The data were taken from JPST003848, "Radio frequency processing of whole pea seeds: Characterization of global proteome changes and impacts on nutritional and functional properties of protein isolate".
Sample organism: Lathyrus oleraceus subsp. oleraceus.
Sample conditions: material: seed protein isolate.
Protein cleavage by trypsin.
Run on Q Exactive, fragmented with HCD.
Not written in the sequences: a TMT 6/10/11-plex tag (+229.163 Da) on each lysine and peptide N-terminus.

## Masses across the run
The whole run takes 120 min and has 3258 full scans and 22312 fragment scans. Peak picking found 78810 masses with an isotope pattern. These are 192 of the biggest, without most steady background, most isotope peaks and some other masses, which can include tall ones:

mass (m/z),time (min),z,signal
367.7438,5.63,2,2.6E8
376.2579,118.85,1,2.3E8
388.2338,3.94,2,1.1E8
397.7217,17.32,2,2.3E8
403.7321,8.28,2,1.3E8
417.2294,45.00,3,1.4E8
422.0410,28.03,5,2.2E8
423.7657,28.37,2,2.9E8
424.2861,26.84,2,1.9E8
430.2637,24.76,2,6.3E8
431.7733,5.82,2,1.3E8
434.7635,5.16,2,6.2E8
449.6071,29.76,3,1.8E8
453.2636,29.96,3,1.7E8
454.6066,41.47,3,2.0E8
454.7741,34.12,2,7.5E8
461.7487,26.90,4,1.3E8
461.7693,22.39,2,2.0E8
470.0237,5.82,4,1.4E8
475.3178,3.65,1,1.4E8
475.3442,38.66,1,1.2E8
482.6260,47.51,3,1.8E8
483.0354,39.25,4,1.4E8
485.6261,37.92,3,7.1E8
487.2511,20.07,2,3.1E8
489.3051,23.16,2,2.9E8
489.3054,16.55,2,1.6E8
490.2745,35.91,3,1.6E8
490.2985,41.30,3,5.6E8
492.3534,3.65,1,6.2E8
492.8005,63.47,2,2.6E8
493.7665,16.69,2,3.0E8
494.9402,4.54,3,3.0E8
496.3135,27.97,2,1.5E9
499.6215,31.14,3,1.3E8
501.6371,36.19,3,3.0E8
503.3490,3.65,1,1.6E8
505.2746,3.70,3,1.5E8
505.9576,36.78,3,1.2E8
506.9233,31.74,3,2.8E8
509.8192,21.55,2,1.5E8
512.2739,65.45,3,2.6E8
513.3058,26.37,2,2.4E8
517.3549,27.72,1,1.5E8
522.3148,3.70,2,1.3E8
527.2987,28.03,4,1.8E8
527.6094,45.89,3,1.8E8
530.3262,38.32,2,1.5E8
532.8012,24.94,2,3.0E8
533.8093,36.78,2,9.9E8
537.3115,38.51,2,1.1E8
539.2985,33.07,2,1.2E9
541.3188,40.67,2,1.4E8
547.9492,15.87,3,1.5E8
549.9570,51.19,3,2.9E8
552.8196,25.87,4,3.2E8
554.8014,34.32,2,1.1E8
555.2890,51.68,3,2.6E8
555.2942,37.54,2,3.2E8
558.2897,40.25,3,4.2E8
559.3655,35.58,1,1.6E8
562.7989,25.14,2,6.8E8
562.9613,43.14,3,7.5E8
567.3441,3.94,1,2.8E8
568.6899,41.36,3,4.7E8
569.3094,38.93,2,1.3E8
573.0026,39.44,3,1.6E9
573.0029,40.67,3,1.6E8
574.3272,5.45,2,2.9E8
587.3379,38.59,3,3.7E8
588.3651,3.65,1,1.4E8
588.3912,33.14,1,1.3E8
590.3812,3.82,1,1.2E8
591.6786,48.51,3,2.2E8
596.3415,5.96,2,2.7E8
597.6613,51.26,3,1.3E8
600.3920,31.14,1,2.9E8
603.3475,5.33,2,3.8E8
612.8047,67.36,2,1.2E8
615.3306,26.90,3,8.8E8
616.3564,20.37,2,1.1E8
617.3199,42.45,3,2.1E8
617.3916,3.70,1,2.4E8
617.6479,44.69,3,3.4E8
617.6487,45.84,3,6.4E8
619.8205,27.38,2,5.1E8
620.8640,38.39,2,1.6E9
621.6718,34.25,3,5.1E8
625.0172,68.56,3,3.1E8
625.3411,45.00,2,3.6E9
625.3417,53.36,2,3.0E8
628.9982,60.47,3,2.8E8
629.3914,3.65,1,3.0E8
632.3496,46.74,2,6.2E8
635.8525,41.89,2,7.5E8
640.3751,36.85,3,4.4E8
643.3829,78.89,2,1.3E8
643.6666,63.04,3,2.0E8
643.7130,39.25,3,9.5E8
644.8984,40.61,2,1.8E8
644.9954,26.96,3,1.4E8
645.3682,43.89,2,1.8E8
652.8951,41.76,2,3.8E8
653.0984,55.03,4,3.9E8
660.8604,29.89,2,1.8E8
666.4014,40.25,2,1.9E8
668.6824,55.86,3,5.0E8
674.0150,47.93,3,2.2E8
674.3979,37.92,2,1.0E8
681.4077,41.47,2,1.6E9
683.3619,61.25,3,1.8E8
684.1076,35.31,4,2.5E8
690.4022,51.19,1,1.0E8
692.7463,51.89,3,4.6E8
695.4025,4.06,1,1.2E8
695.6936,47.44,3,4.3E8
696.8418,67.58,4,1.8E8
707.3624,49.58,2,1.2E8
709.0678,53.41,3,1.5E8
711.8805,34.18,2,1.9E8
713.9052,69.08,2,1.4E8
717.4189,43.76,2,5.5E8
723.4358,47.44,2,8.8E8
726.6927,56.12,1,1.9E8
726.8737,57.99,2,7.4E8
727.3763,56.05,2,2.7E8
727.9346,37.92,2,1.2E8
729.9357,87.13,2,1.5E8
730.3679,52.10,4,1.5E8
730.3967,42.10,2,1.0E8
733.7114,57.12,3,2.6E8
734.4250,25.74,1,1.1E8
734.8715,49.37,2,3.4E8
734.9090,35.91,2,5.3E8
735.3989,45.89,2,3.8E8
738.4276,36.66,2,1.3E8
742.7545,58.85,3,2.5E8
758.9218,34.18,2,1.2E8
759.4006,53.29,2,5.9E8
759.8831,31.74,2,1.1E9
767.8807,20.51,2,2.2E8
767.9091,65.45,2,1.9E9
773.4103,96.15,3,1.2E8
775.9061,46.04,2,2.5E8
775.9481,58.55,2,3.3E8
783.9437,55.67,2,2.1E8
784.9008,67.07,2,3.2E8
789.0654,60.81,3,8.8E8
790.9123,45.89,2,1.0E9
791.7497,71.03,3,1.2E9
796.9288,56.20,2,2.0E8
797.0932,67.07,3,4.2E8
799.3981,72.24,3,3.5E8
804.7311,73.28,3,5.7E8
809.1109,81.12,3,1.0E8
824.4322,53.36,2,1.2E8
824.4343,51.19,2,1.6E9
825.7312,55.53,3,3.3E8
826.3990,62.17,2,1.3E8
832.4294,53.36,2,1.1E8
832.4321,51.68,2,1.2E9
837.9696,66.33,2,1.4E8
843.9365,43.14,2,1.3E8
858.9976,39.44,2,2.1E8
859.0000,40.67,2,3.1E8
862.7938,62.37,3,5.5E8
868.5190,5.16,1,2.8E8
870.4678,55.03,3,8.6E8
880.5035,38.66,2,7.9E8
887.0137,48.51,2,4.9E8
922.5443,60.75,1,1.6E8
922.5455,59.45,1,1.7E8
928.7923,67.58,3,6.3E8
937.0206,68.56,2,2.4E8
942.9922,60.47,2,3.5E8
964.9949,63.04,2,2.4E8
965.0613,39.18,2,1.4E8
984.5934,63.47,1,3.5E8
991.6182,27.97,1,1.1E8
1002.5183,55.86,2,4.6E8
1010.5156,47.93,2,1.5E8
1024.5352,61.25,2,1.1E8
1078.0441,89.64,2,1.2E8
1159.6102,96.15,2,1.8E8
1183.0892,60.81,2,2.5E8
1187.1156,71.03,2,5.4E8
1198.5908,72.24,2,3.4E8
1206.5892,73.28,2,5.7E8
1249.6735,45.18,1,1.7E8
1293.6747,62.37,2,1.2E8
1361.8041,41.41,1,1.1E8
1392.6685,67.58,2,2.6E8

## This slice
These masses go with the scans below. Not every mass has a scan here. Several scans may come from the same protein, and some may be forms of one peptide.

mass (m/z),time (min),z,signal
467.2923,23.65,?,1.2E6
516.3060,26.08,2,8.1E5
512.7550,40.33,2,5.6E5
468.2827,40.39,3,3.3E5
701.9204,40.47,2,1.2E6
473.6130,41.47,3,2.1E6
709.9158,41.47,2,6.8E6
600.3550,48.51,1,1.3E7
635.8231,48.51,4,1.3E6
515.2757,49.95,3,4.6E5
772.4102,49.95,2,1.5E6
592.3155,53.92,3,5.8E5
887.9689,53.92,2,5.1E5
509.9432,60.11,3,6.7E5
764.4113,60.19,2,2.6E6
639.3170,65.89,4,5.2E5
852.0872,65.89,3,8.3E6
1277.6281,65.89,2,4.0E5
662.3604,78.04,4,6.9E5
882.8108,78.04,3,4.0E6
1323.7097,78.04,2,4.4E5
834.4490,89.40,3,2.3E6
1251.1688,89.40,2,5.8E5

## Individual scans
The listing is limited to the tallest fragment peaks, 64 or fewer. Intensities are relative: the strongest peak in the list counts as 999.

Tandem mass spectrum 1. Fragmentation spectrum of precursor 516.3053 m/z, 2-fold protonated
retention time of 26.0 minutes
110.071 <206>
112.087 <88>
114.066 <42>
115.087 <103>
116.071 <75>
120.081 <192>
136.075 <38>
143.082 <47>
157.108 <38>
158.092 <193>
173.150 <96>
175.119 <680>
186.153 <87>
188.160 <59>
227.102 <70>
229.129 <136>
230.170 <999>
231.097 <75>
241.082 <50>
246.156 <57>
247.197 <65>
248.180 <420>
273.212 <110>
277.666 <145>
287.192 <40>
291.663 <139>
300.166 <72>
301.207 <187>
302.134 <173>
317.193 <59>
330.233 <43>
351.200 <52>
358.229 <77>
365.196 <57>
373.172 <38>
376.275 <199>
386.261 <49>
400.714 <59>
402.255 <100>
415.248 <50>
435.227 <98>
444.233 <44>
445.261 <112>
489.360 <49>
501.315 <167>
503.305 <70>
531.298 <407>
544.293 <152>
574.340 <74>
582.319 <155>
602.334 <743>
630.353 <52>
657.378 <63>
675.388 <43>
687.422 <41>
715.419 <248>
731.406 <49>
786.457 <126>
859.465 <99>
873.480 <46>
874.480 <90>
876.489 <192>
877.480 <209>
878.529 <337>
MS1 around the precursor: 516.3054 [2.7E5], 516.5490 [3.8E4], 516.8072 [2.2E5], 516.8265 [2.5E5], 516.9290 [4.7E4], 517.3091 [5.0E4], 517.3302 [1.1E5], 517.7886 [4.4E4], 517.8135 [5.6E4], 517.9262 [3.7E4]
Sequence: ATEAIAAR
Match probability: 99%
Marked peaks: y1 (175.119); y2 (246.156); y3 (317.193); y5 (501.315); y6 (630.353); y7 (731.406); b1 (301.207); b2 (402.255); b3 (531.298); b4 (602.334); b5 (715.419); b6 (786.457); y1-H2O (157.108); y1-NH3 (158.092); y2-NH3 (229.129); y3-NH3 (300.166); a1 (273.212); a3 (503.305); a4 (574.340); a5 (687.422); int. TEA (302.134); R-NH3 immonium (112.087); whole tag (230.170)

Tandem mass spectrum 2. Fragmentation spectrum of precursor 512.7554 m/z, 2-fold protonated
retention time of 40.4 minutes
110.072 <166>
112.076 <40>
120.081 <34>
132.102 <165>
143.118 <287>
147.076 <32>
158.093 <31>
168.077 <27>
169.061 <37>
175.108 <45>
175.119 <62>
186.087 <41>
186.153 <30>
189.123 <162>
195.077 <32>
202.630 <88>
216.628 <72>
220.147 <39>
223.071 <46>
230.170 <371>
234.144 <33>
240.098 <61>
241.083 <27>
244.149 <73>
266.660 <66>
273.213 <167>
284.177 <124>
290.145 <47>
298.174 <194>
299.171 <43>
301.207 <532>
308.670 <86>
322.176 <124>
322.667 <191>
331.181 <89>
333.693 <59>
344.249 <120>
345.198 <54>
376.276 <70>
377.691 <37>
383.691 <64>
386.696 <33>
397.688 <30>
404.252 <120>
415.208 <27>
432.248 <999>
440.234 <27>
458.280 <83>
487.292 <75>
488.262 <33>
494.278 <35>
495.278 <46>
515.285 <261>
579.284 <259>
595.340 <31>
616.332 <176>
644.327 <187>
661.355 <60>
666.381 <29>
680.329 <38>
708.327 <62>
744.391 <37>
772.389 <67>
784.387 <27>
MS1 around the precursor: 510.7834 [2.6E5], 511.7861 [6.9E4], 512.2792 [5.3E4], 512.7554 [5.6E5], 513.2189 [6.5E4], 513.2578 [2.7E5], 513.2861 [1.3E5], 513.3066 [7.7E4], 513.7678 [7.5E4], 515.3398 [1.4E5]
Sequence: AMM(ox)EQGI
Match probability: 99%
Marked peaks: y1 (132.102); y2 (189.123); b1 (301.207); b2 (432.248); b3 (579.284); b4 (708.327); y3-H2O (299.171); b3-CH4SO (515.285); b4-CH4SO (644.327); b5-CH4SO (772.389); a1 (273.213); a2 (404.252); a4 (680.329); whole tag (230.170)

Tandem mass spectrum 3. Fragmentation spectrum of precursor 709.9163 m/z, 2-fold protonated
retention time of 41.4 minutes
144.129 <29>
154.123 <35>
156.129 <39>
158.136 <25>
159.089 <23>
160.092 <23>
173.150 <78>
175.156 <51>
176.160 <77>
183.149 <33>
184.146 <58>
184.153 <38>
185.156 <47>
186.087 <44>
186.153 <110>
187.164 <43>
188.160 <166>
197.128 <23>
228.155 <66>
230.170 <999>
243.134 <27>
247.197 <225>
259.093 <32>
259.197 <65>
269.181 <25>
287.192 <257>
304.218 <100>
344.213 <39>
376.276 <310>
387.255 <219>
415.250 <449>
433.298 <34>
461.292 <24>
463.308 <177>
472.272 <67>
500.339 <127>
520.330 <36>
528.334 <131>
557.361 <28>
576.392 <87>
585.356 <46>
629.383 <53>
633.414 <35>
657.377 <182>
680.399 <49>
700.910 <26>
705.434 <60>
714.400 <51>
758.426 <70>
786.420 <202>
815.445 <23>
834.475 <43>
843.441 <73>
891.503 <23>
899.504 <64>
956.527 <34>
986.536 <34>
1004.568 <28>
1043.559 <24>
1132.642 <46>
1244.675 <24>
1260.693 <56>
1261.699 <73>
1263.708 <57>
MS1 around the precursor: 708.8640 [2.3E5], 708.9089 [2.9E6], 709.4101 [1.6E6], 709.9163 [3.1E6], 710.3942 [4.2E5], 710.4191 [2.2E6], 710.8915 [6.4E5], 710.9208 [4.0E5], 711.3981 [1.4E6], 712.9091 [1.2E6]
Sequence: GAIGGEELSK
Match probability: 70%
Competing matches: GAGIGEELSK, 25%
Two adjacent residues could be the other way round.
Marked peaks, taking the likeliest candidate: y1 (376.276); y2 (463.308); y3 (576.392); y4 (705.434); y5 (834.475); y6 (891.503); y9 (1132.642); b1 (287.192); b4 (528.334); b5 (585.356); b6 (714.400); b7 (843.441); b8 (956.527); b9 (1043.559); a1 (259.197); a4 (500.339); a5 (557.361); a7 (815.445); p-H2O²⁺ (700.910); whole tag (230.170)

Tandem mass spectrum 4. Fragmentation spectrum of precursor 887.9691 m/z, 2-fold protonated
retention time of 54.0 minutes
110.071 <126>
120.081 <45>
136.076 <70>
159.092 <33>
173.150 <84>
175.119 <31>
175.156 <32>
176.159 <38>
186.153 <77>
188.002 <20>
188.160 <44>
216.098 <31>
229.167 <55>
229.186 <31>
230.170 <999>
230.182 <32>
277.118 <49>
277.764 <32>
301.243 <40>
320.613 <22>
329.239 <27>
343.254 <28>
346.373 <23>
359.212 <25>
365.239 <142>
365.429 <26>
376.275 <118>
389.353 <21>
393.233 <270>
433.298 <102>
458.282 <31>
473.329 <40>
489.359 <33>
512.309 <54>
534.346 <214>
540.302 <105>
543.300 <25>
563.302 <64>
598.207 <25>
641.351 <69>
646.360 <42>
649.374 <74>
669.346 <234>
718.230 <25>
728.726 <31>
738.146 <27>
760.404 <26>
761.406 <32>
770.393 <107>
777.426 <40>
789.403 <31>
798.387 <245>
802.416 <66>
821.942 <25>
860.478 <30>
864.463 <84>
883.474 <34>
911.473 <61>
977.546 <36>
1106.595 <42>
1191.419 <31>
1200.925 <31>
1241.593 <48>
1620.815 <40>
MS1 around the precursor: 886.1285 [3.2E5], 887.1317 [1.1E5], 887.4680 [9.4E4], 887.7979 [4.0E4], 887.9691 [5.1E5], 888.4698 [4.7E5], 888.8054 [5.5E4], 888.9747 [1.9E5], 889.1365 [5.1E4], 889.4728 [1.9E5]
Sequence: YFEEISQDTGK
Match probability: 99%
Marked peaks: y1 (376.275); y2 (433.298); y3 (534.346); y4 (649.374); y5 (777.426); y6 (864.463); y7 (977.546); y8 (1106.595); b1 (393.233); b2 (540.302); b3 (669.346); b4 (798.387); b5 (911.473); b8 (1241.593); y5-NH3 (760.404); a1 (365.239); a2 (512.309); a3 (641.351); a4 (770.393); a5 (883.474); int. SQ (216.098); int. FE (277.118); F immonium (120.081); Y immonium (136.076); whole tag (230.170)

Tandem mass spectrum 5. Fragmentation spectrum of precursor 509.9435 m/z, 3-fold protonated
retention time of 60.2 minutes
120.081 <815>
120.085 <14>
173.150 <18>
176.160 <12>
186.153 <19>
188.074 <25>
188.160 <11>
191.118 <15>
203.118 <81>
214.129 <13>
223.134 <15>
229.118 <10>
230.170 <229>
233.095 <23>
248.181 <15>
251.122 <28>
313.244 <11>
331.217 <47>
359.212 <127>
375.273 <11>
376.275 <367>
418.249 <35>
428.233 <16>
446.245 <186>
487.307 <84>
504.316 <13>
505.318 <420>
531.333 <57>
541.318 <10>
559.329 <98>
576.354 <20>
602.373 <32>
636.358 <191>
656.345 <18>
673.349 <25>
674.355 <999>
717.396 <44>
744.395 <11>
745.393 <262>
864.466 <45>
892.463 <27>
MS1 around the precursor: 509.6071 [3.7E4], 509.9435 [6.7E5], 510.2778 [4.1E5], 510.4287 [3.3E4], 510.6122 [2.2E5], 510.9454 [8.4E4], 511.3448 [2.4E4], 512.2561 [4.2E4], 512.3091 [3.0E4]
Sequence: ESLDAFMEK
Match probability: 99%
Marked peaks: y1 (376.275); y2 (505.318); y3 (636.358); b1 (359.212); b2 (446.245); b3 (559.329); b4 (674.355); b5 (745.393); b6 (892.463); y2-H2O (487.307); b2-H2O (428.233); b3-H2O (541.318); b4-H2O (656.345); a1 (331.217); a2 (418.249); a3 (531.333); a5 (717.396); a6 (864.466); int. LD (229.118); F immonium (120.081); whole tag (230.170)

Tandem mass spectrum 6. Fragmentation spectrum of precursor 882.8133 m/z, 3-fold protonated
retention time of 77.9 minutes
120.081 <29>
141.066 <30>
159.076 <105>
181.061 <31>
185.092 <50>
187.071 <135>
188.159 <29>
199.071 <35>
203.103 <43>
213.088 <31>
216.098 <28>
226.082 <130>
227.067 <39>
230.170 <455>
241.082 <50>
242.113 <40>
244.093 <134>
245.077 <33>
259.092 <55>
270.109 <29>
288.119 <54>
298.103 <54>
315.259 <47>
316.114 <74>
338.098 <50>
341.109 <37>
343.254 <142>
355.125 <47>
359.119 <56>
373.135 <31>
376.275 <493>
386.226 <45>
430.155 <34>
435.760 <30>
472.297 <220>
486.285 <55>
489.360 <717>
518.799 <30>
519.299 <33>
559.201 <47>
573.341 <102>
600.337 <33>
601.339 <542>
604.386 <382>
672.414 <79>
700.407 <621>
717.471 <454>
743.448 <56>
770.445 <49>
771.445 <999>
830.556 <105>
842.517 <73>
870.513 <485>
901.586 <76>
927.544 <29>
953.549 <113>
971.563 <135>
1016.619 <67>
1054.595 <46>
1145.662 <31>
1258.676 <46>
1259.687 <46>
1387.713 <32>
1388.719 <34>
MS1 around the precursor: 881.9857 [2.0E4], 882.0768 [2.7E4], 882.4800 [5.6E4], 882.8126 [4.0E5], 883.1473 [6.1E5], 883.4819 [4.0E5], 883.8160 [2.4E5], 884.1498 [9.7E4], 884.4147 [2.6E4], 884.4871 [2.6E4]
Sequence: LEEVAVTTGEENEDAILDLK
Match probability: 99%
Marked peaks: y1 (376.275); y2 (489.360); y3 (604.386); y4 (717.471); y5 (830.556); y6 (901.586); y7 (1016.619); y8 (1145.662); b1 (343.254); b2 (472.297); b3 (601.339); b4 (700.407); b5 (771.445); b6 (870.513); b7 (971.563); b10 (1258.676); b11 (1387.713); b7-H2O (953.549); b8-H2O (1054.595); a1 (315.259); a4 (672.414); a5 (743.448); a6 (842.517); int. TG-H2O (141.066); int. TG (159.076); int. TT-H2O (185.092); int. GE (187.071); int. TT (203.103); int. EN-CO (216.098); int. EN-H2O (226.082); int. ED-H2O (227.067); int. EE-H2O (241.082); int. EN (244.093); int. ED (245.077); int. EE (259.092); int. TGE-H2O (270.109); int. TGE (288.119); int. GEE-H2O (298.103); int. GEE (316.114); int. NED-H2O (341.109); int. EEN-H2O (355.125); int. NED (359.119); int. EEN (373.135); int. GEEN (430.155); whole tag (230.170); b10 isotope (1259.687); b11 isotope (1388.719)

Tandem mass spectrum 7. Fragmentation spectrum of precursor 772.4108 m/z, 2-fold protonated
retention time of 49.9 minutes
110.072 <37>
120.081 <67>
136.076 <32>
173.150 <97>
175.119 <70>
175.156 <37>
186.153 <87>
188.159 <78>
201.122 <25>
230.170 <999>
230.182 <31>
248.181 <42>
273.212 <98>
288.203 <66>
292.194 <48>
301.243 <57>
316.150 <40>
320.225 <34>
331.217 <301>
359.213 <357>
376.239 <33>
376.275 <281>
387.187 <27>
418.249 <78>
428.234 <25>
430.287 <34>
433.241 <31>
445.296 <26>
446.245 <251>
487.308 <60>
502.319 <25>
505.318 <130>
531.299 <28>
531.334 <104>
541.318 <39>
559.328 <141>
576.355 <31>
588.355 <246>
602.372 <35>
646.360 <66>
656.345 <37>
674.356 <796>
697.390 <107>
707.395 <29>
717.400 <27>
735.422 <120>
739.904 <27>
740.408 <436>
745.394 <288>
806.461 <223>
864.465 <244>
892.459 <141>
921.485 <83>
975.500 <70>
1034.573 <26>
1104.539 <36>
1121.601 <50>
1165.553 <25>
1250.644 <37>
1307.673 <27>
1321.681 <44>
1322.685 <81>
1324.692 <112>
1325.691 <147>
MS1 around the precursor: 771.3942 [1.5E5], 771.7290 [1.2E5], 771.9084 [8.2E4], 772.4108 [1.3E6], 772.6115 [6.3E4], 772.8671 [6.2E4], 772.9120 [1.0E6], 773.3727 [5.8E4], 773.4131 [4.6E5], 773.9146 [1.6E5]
Relative to scan 5, the neutral mass is about 16.00 Da heavier. Recurring here: scan 5's b1, b2, b3, b4, b5, b6, y1 and y2.
Sequence: ESLDAFM(ox)EK
Match probability: 99%
Marked peaks: y1 (376.275); y2 (505.318); b1 (359.213); b2 (446.245); b3 (559.328); b4 (674.356); b5 (745.394); b6 (892.459); y2-H2O (487.308); y3-CH4SO (588.355); y4-CH4SO (735.422); y5-CH4SO (806.461); y6-CH4SO (921.485); y7-CH4SO (1034.573); y8-CH4SO (1121.601); b2-H2O (428.234); b3-H2O (541.318); b4-H2O (656.345); b7-CH4SO (975.500); b8-CH4SO (1104.539); a1 (331.217); a2 (418.249); a3 (531.334); a4 (646.360); a5 (717.400); a6 (864.465); p-CH4SO²⁺ (740.408); int. SL (201.122); int. SLD (316.150); int. SLDA (387.187); F immonium (120.081); whole tag (230.170)

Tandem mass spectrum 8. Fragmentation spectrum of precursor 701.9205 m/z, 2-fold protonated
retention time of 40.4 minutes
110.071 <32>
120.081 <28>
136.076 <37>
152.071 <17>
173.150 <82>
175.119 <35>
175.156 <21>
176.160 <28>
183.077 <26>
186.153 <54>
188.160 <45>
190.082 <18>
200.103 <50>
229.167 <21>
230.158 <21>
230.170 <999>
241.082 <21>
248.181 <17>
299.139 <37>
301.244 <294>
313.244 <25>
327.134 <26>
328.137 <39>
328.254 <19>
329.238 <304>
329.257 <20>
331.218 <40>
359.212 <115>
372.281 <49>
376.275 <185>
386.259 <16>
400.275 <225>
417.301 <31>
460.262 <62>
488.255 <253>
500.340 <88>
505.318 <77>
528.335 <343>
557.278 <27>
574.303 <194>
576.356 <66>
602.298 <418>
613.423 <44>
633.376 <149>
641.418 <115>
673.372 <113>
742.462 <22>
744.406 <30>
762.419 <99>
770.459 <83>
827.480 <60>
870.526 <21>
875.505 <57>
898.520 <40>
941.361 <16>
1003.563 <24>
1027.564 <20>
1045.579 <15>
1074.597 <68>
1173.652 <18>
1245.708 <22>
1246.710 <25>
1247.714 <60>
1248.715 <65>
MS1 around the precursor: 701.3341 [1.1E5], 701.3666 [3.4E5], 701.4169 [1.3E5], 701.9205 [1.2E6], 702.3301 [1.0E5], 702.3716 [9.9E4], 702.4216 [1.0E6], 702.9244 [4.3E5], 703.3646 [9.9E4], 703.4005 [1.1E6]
Sequence: VAQIEGAEK
Match probability: 99%
Marked peaks: y1 (376.275); y2 (505.318); y3 (576.356); y4 (633.376); y5 (762.419); y6 (875.505); y7 (1003.563); y8 (1074.597); b1 (329.238); b2 (400.275); b3 (528.335); b4 (641.418); b5 (770.459); b6 (827.480); b7 (898.520); b8 (1027.564); y5-H2O (744.406); a1 (301.244); a2 (372.281); a3 (500.340); a4 (613.423); a5 (742.462); a7 (870.526); int. AQ (200.103); whole tag (230.170)

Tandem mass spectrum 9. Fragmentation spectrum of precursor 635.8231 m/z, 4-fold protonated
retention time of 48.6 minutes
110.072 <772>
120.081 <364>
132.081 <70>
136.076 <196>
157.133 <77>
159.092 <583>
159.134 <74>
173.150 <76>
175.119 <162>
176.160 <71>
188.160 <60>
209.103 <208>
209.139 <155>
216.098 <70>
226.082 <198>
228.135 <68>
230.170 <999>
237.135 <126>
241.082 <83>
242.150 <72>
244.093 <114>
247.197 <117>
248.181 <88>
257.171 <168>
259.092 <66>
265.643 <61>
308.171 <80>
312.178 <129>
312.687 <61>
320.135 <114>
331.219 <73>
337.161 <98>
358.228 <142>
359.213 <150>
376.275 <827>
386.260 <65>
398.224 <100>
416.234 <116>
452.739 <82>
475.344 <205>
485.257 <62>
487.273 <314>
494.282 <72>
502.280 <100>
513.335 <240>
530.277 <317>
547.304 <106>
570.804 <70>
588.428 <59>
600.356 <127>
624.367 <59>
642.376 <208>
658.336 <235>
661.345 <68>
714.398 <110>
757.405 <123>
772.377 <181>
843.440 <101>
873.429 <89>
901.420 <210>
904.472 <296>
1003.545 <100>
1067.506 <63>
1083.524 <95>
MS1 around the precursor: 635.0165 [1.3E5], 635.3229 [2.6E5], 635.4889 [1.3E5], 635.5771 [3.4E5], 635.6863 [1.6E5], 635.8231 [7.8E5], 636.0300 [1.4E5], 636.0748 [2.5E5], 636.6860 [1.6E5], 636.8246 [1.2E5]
Sequence: EGNQNEWIQAHVFDEHK isolated at M+1
Match probability: 95%
Competing matches: EGNQNEWIQ(deam)AHVFDEHK, 5%
The 1 Da shift has two readings: isotope or deamidation.
Marked peaks, taking the likeliest candidate: y1 (376.275); y2 (513.335); y2²⁺ (257.171); y3 (642.376); y4 (757.405); y5 (904.472); y5²⁺ (452.739); y6 (1003.545); y7²⁺ (570.804); b1 (359.213); b2 (416.234); b3 (530.277); b4 (658.336); b5 (772.377); b6 (901.420); y3-H2O (624.367); y3-H2O²⁺ (312.687); y9-H2O²⁺ (661.345); b2-H2O (398.224); a1 (331.219); a6 (873.429); int. AH (209.103); int. HV-CO (209.139); int. NE-CO (216.098); int. NE-H2O (226.082); int. HV (237.135); int. IQ (242.150); int. NE (244.093); int. AHV (308.171); int. QAH (337.161); H immonium (110.072); F immonium (120.081); W immonium (159.092); whole tag (230.170)

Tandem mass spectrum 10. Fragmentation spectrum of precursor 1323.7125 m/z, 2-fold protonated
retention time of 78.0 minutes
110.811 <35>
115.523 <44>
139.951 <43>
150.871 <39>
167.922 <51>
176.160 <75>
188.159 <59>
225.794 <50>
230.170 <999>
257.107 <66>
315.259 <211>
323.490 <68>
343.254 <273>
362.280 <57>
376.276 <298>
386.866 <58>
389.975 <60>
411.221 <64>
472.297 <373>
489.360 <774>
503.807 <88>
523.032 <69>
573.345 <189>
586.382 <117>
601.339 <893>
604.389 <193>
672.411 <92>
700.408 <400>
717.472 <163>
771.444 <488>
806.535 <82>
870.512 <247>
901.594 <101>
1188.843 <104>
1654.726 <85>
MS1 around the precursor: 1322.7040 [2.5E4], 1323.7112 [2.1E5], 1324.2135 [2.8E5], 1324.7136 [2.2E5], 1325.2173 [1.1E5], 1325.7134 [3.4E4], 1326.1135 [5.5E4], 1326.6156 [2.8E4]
The same neutral mass as scan 6, at another charge and at about the same time. Shared peaks include that scan's b4, b5, b6, y1, y2, y3, y4 and y6.
Sequence: LEEVAVTTGEENEDAILDLK
Match probability: 99%
Marked peaks: y1 (376.276); y2 (489.360); y3 (604.389); y4 (717.472); y6 (901.594); b1 (343.254); b2 (472.297); b3 (601.339); b4 (700.408); b5 (771.444); b6 (870.512); y3-H2O (586.382); a1 (315.259); a3 (573.345); a4 (672.411); whole tag (230.170)

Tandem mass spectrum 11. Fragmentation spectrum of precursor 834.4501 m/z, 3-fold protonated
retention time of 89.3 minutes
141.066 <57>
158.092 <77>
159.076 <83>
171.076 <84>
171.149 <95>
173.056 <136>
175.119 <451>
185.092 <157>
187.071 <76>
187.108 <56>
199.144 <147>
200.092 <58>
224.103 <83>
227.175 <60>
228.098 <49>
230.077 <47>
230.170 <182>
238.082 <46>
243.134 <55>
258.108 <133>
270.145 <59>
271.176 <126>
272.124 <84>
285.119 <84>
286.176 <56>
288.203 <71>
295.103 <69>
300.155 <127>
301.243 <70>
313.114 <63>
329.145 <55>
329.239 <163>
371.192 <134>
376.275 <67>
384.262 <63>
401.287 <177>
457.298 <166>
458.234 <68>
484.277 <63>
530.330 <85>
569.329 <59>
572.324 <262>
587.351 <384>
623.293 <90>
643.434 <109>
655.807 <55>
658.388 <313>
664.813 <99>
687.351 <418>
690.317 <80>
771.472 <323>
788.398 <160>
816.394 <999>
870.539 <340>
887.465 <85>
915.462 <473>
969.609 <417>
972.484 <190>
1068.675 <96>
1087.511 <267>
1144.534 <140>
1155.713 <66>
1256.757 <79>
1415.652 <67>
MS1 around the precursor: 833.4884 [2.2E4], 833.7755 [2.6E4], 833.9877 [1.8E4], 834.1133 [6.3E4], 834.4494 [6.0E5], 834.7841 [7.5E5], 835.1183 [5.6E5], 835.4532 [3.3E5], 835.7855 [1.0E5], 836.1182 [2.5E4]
Sequence: VQDDEVGDGTTSVVVLAGELLR
Match probability: 99%
Marked peaks: y1 (175.119); y2 (288.203); y3 (401.287); y4 (530.330); y5 (587.351); y6 (658.388); y7 (771.472); y8 (870.539); y9 (969.609); y10 (1068.675); y11 (1155.713); y12 (1256.757); b1 (329.239); b2 (457.298); b3 (572.324); b4 (687.351); b5 (816.394); b6 (915.462); b7 (972.484); b8 (1087.511); b9 (1144.534); y1-NH3 (158.092); y2-NH3 (271.176); y3-NH3 (384.262); b12-H2O (1415.652); a1 (301.243); a5 (788.398); a6 (887.465); int. GT-H2O (141.066); int. GT (159.076); int. VV-CO (171.149); int. GD (173.056); int. GE (187.071); int. SV (187.108); int. VV (199.144); int. LL (227.175); int. GDG (230.077); int. EL (243.134); int. AGE (258.108); int. VGD (272.124); int. SVV (286.176); int. GEL (300.155); int. VGDG (329.145); int. LAGE (371.192); whole tag (230.170)

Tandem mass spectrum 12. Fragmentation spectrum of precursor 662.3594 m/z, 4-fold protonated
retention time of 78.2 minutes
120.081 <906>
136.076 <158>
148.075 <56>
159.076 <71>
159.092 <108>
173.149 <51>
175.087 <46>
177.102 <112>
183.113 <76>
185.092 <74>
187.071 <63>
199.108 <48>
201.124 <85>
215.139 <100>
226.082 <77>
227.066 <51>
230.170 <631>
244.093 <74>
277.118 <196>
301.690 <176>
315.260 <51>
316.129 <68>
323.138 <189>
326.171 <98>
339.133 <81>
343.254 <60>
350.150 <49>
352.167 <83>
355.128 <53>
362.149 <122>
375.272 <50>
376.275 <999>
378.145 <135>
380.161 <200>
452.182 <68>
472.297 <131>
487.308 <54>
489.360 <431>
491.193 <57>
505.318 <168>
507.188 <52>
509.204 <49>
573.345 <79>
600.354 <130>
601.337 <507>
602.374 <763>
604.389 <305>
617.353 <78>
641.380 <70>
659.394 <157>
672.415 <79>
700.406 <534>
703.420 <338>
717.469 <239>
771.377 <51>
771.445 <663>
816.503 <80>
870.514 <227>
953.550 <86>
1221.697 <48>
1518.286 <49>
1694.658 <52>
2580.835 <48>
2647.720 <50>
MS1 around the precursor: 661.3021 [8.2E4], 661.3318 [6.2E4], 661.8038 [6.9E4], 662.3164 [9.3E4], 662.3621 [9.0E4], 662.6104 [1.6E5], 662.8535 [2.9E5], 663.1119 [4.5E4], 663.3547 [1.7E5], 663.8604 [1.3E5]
Same neutral mass as scan 10, at another charge and at about the same time. Shared peaks include scan 10's b3, b4, b5, b6, y1, y2, y3 and y4.
Sequence: LEEVAVTTGEENEDAILDLK
Match probability: 99%
Marked peaks: y1 (376.275); y2 (489.360); y3 (604.389); y4 (717.469); b1 (343.254); b2 (472.297); b3 (601.337); b4 (700.406); b5 (771.445); b6 (870.514); b7-H2O (953.550); a1 (315.260); a4 (672.415); whole tag (230.170)

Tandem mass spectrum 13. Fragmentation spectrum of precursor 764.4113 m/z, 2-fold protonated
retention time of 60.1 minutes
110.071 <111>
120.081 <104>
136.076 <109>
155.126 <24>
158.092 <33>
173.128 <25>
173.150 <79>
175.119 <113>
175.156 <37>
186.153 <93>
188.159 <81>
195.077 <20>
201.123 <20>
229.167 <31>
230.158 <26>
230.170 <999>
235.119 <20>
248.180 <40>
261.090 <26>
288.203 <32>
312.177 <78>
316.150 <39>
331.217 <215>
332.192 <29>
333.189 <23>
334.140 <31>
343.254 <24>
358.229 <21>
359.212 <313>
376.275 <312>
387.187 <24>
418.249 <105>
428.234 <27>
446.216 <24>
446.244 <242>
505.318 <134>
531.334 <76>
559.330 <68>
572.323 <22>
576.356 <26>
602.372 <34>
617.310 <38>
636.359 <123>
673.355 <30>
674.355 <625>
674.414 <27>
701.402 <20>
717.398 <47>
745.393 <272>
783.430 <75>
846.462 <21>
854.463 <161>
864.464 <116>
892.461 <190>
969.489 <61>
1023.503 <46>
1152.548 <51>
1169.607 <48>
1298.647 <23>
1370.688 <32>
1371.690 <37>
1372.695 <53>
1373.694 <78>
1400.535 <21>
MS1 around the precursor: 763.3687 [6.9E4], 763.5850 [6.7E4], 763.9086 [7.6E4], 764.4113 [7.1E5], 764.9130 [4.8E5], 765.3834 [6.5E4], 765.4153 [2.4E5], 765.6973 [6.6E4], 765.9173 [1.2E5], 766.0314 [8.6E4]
The same neutral mass as scan 5, at another charge and at about the same time. Recurring here: scan 5's b2, b3, b4, b5, b6, y1, y2 and y3.
Sequence: ESLDAFMEK
Match probability: 99%
Marked peaks: y1 (376.275); y2 (505.318); y3 (636.359); y4 (783.430); y5 (854.463); y6 (969.489); y8 (1169.607); b1 (359.212); b2 (446.244); b3 (559.330); b4 (674.355); b5 (745.393); b6 (892.461); b7 (1023.503); b8 (1152.548); b2-H2O (428.234); a1 (331.217); a2 (418.249); a3 (531.334); a5 (717.398); a6 (864.464); int. SL-CO (173.128); int. SL (201.123); int. ME (261.090); int. SLD (316.150); int. DAF (334.140); int. SLDA (387.187); F immonium (120.081); whole tag (230.170)

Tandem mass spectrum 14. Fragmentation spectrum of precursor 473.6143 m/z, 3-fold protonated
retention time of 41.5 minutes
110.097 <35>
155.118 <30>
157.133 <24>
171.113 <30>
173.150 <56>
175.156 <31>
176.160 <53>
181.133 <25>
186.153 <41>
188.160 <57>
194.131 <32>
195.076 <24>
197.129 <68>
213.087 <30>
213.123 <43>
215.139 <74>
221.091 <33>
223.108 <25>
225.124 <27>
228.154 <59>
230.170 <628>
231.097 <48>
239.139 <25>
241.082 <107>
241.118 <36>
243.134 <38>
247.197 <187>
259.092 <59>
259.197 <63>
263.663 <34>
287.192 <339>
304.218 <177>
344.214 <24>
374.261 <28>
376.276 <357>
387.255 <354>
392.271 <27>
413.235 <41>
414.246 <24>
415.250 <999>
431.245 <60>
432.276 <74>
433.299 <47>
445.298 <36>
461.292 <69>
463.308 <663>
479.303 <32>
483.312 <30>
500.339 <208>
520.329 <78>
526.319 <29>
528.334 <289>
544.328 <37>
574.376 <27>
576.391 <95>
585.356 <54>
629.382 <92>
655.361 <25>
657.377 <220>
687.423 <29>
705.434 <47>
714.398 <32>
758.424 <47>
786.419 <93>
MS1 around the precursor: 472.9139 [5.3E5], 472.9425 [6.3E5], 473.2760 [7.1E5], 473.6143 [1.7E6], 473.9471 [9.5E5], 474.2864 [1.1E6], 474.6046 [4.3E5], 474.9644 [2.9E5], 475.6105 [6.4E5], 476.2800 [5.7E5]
Sequence: GAIGGEELSK
Match probability: 95%
Marked peaks: y1 (376.276); y2 (463.308); y3 (576.391); y4 (705.434); b1 (287.192); b4 (528.334); b5 (585.356); b6 (714.398); y2-H2O (445.298); y4-H2O (687.423); y4-H2O²⁺ (344.214); a1 (259.197); a4 (500.339); whole tag (230.170)

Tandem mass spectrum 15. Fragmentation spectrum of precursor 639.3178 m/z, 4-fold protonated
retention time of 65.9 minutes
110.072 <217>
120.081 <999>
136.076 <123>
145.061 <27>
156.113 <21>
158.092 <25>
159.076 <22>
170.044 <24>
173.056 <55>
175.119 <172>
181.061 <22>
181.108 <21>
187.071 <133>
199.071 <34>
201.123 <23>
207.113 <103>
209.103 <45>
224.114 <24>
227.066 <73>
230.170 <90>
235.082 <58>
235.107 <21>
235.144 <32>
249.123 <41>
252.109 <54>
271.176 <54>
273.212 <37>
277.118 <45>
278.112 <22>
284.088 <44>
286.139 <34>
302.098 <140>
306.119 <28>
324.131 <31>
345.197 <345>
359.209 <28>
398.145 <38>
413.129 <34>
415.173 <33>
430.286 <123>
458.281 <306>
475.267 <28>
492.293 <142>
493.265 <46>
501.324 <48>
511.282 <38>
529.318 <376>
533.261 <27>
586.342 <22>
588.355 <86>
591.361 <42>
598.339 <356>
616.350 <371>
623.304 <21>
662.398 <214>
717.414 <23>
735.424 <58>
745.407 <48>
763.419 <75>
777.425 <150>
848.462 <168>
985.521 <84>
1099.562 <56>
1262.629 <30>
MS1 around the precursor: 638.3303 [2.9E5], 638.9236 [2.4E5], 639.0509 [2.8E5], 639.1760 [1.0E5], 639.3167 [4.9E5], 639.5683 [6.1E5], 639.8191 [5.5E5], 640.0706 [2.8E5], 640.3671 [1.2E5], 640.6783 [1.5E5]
Sequence: DIASFEDGEVYNHADAVGFIR
Match probability: 99%
Marked peaks: y1 (175.119); y4 (492.293); y5 (591.361); y6 (662.398); y7 (777.425); y8 (848.462); y9 (985.521); y9²⁺ (493.265); y10 (1099.562); y11 (1262.629); b1 (345.197); b2 (458.281); b3 (529.318); b4 (616.350); b5 (763.419); y1-NH3 (158.092); y2-NH3 (271.176); y4-NH3 (475.267); y11-NH3²⁺ (623.304); b4-H2O (598.339); b5-H2O (745.407); a2 (430.286); a3 (501.324); a4 (588.355); a5 (735.424); int. DG-CO (145.061); int. AS (159.076); int. DG (173.056); int. HA-CO (181.108); int. GE (187.071); int. SF-CO (207.113); int. HA (209.103); int. NH-CO (224.114); int. SF (235.107); int. FE-CO (249.123); int. NH (252.109); int. FE (277.118); int. YN (278.112); int. EDG-H2O (284.088); int. GEV (286.139); int. EDG (302.098); int. HAD (324.131); int. YNH (415.173); H immonium (110.072); F immonium (120.081); Y immonium (136.076); whole tag (230.170)

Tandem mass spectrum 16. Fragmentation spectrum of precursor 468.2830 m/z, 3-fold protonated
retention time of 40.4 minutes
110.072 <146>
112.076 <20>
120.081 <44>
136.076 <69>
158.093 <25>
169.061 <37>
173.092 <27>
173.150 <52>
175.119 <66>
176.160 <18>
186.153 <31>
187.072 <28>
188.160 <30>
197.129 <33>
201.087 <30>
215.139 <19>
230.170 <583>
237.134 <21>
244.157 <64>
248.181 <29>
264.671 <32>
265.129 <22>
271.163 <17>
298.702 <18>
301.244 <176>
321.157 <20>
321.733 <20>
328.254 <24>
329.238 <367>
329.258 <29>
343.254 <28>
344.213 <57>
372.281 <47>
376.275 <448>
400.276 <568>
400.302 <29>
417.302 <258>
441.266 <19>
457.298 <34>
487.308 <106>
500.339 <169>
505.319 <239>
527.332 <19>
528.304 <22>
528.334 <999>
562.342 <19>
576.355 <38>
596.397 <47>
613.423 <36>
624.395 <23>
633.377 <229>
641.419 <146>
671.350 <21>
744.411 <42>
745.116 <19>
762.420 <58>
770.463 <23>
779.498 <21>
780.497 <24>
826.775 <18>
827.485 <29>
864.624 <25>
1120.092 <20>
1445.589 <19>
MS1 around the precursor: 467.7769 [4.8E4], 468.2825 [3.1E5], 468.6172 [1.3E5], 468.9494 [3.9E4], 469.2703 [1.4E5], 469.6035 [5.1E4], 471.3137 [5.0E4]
The same neutral mass as scan 8, in a different charge state and at about the same time. The peaks in common include scan 8's b4, b5, b6, y1, y2, y3, y4 and y5.
Sequence: VAQIEGAEK
Match probability: 99%
Marked peaks: y1 (376.275); y2 (505.319); y3 (576.355); y4 (633.377); y5 (762.420); b1 (329.238); b2 (400.276); b3 (528.334); b4 (641.419); b5 (770.463); b6 (827.485); y2-H2O (487.308); y2-H2O²⁺ (244.157); y5-H2O (744.411); b4-NH3 (624.395); a1 (301.244); a2 (372.281); a3 (500.339); a4 (613.423); int. EG-H2O (169.061); int. AE-CO (173.092); int. EG (187.072); int. AE (201.087); whole tag (230.170)

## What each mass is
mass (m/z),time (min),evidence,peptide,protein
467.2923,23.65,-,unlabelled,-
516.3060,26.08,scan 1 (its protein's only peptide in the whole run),ATEAIAAR,Peroxisomal and mitochondrial division factor 2-like (A0A9D5B7B8) (rests on one peptide)
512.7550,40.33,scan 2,AMM(ox)EQGI,argininosuccinate synthase (A0A9D4WWL8)
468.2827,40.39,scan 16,VAQIEGAEK,CCT-beta (A0A9D4XY30)
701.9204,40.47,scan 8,VAQIEGAEK,CCT-beta (A0A9D4XY30)
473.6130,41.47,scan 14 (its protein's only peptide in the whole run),GAIGGEELSK,Kinesin-like protein (A0A9D4VRJ6) (rests on one peptide)
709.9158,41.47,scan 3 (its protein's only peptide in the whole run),GAIGGEELSK (uncertain),"Kinesin-like protein (A0A9D4VRJ6), if the peptide is right (rests on one peptide)"
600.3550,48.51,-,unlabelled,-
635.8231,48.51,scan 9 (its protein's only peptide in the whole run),EGNQNEWIQAHVFDEHK isolated at M+1,Protein transport protein S13 B (A0A9D5B7R5) (rests on one peptide)
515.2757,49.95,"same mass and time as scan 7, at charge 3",ESLDAFM(ox)EK,argininosuccinate synthase (A0A9D4WWL8)
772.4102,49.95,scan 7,ESLDAFM(ox)EK,argininosuccinate synthase (A0A9D4WWL8)
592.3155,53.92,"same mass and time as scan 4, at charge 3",YFEEISQDTGK,Ethylene-responsive transcription factor 13 (A0A9D5BKB0)
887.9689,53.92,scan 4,YFEEISQDTGK,Ethylene-responsive transcription factor 13 (A0A9D5BKB0)
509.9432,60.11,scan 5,ESLDAFMEK,argininosuccinate synthase (A0A9D4WWL8)
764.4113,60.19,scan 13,ESLDAFMEK,argininosuccinate synthase (A0A9D4WWL8)
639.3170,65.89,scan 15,DIASFEDGEVYNHADAVGFIR,argininosuccinate synthase (A0A9D4WWL8)
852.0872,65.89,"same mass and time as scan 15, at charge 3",DIASFEDGEVYNHADAVGFIR,argininosuccinate synthase (A0A9D4WWL8)
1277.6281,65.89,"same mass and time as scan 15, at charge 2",DIASFEDGEVYNHADAVGFIR,argininosuccinate synthase (A0A9D4WWL8)
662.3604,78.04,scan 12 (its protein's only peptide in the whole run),LEEVAVTTGEENEDAILDLK,Ran-binding protein 1 c (A0A9D4WEG6) (rests on one peptide)
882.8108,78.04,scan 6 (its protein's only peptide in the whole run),LEEVAVTTGEENEDAILDLK,Ran-binding protein 1 c (A0A9D4WEG6) (rests on one peptide)
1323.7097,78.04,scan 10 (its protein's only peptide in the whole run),LEEVAVTTGEENEDAILDLK,Ran-binding protein 1 c (A0A9D4WEG6) (rests on one peptide)
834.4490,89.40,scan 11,VQDDEVGDGTTSVVVLAGELLR,CCT-beta (A0A9D4XY30)
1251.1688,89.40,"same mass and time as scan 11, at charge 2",VQDDEVGDGTTSVVVLAGELLR,CCT-beta (A0A9D4XY30)

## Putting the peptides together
- Scans 2, 5, 7, 13 and 15: 3 peptides of argininosuccinate synthase (KIW84_054050, A0A9D4WWL8). These scans cover residues 403-411, 444-464 and 474-480 of its 480 residues.
- Scans 8, 11 and 16: 2 peptides of CCT-beta (KIW84_034237, A0A9D4XY30). These scans cover residues 85-106 and 259-267 of its 527 residues.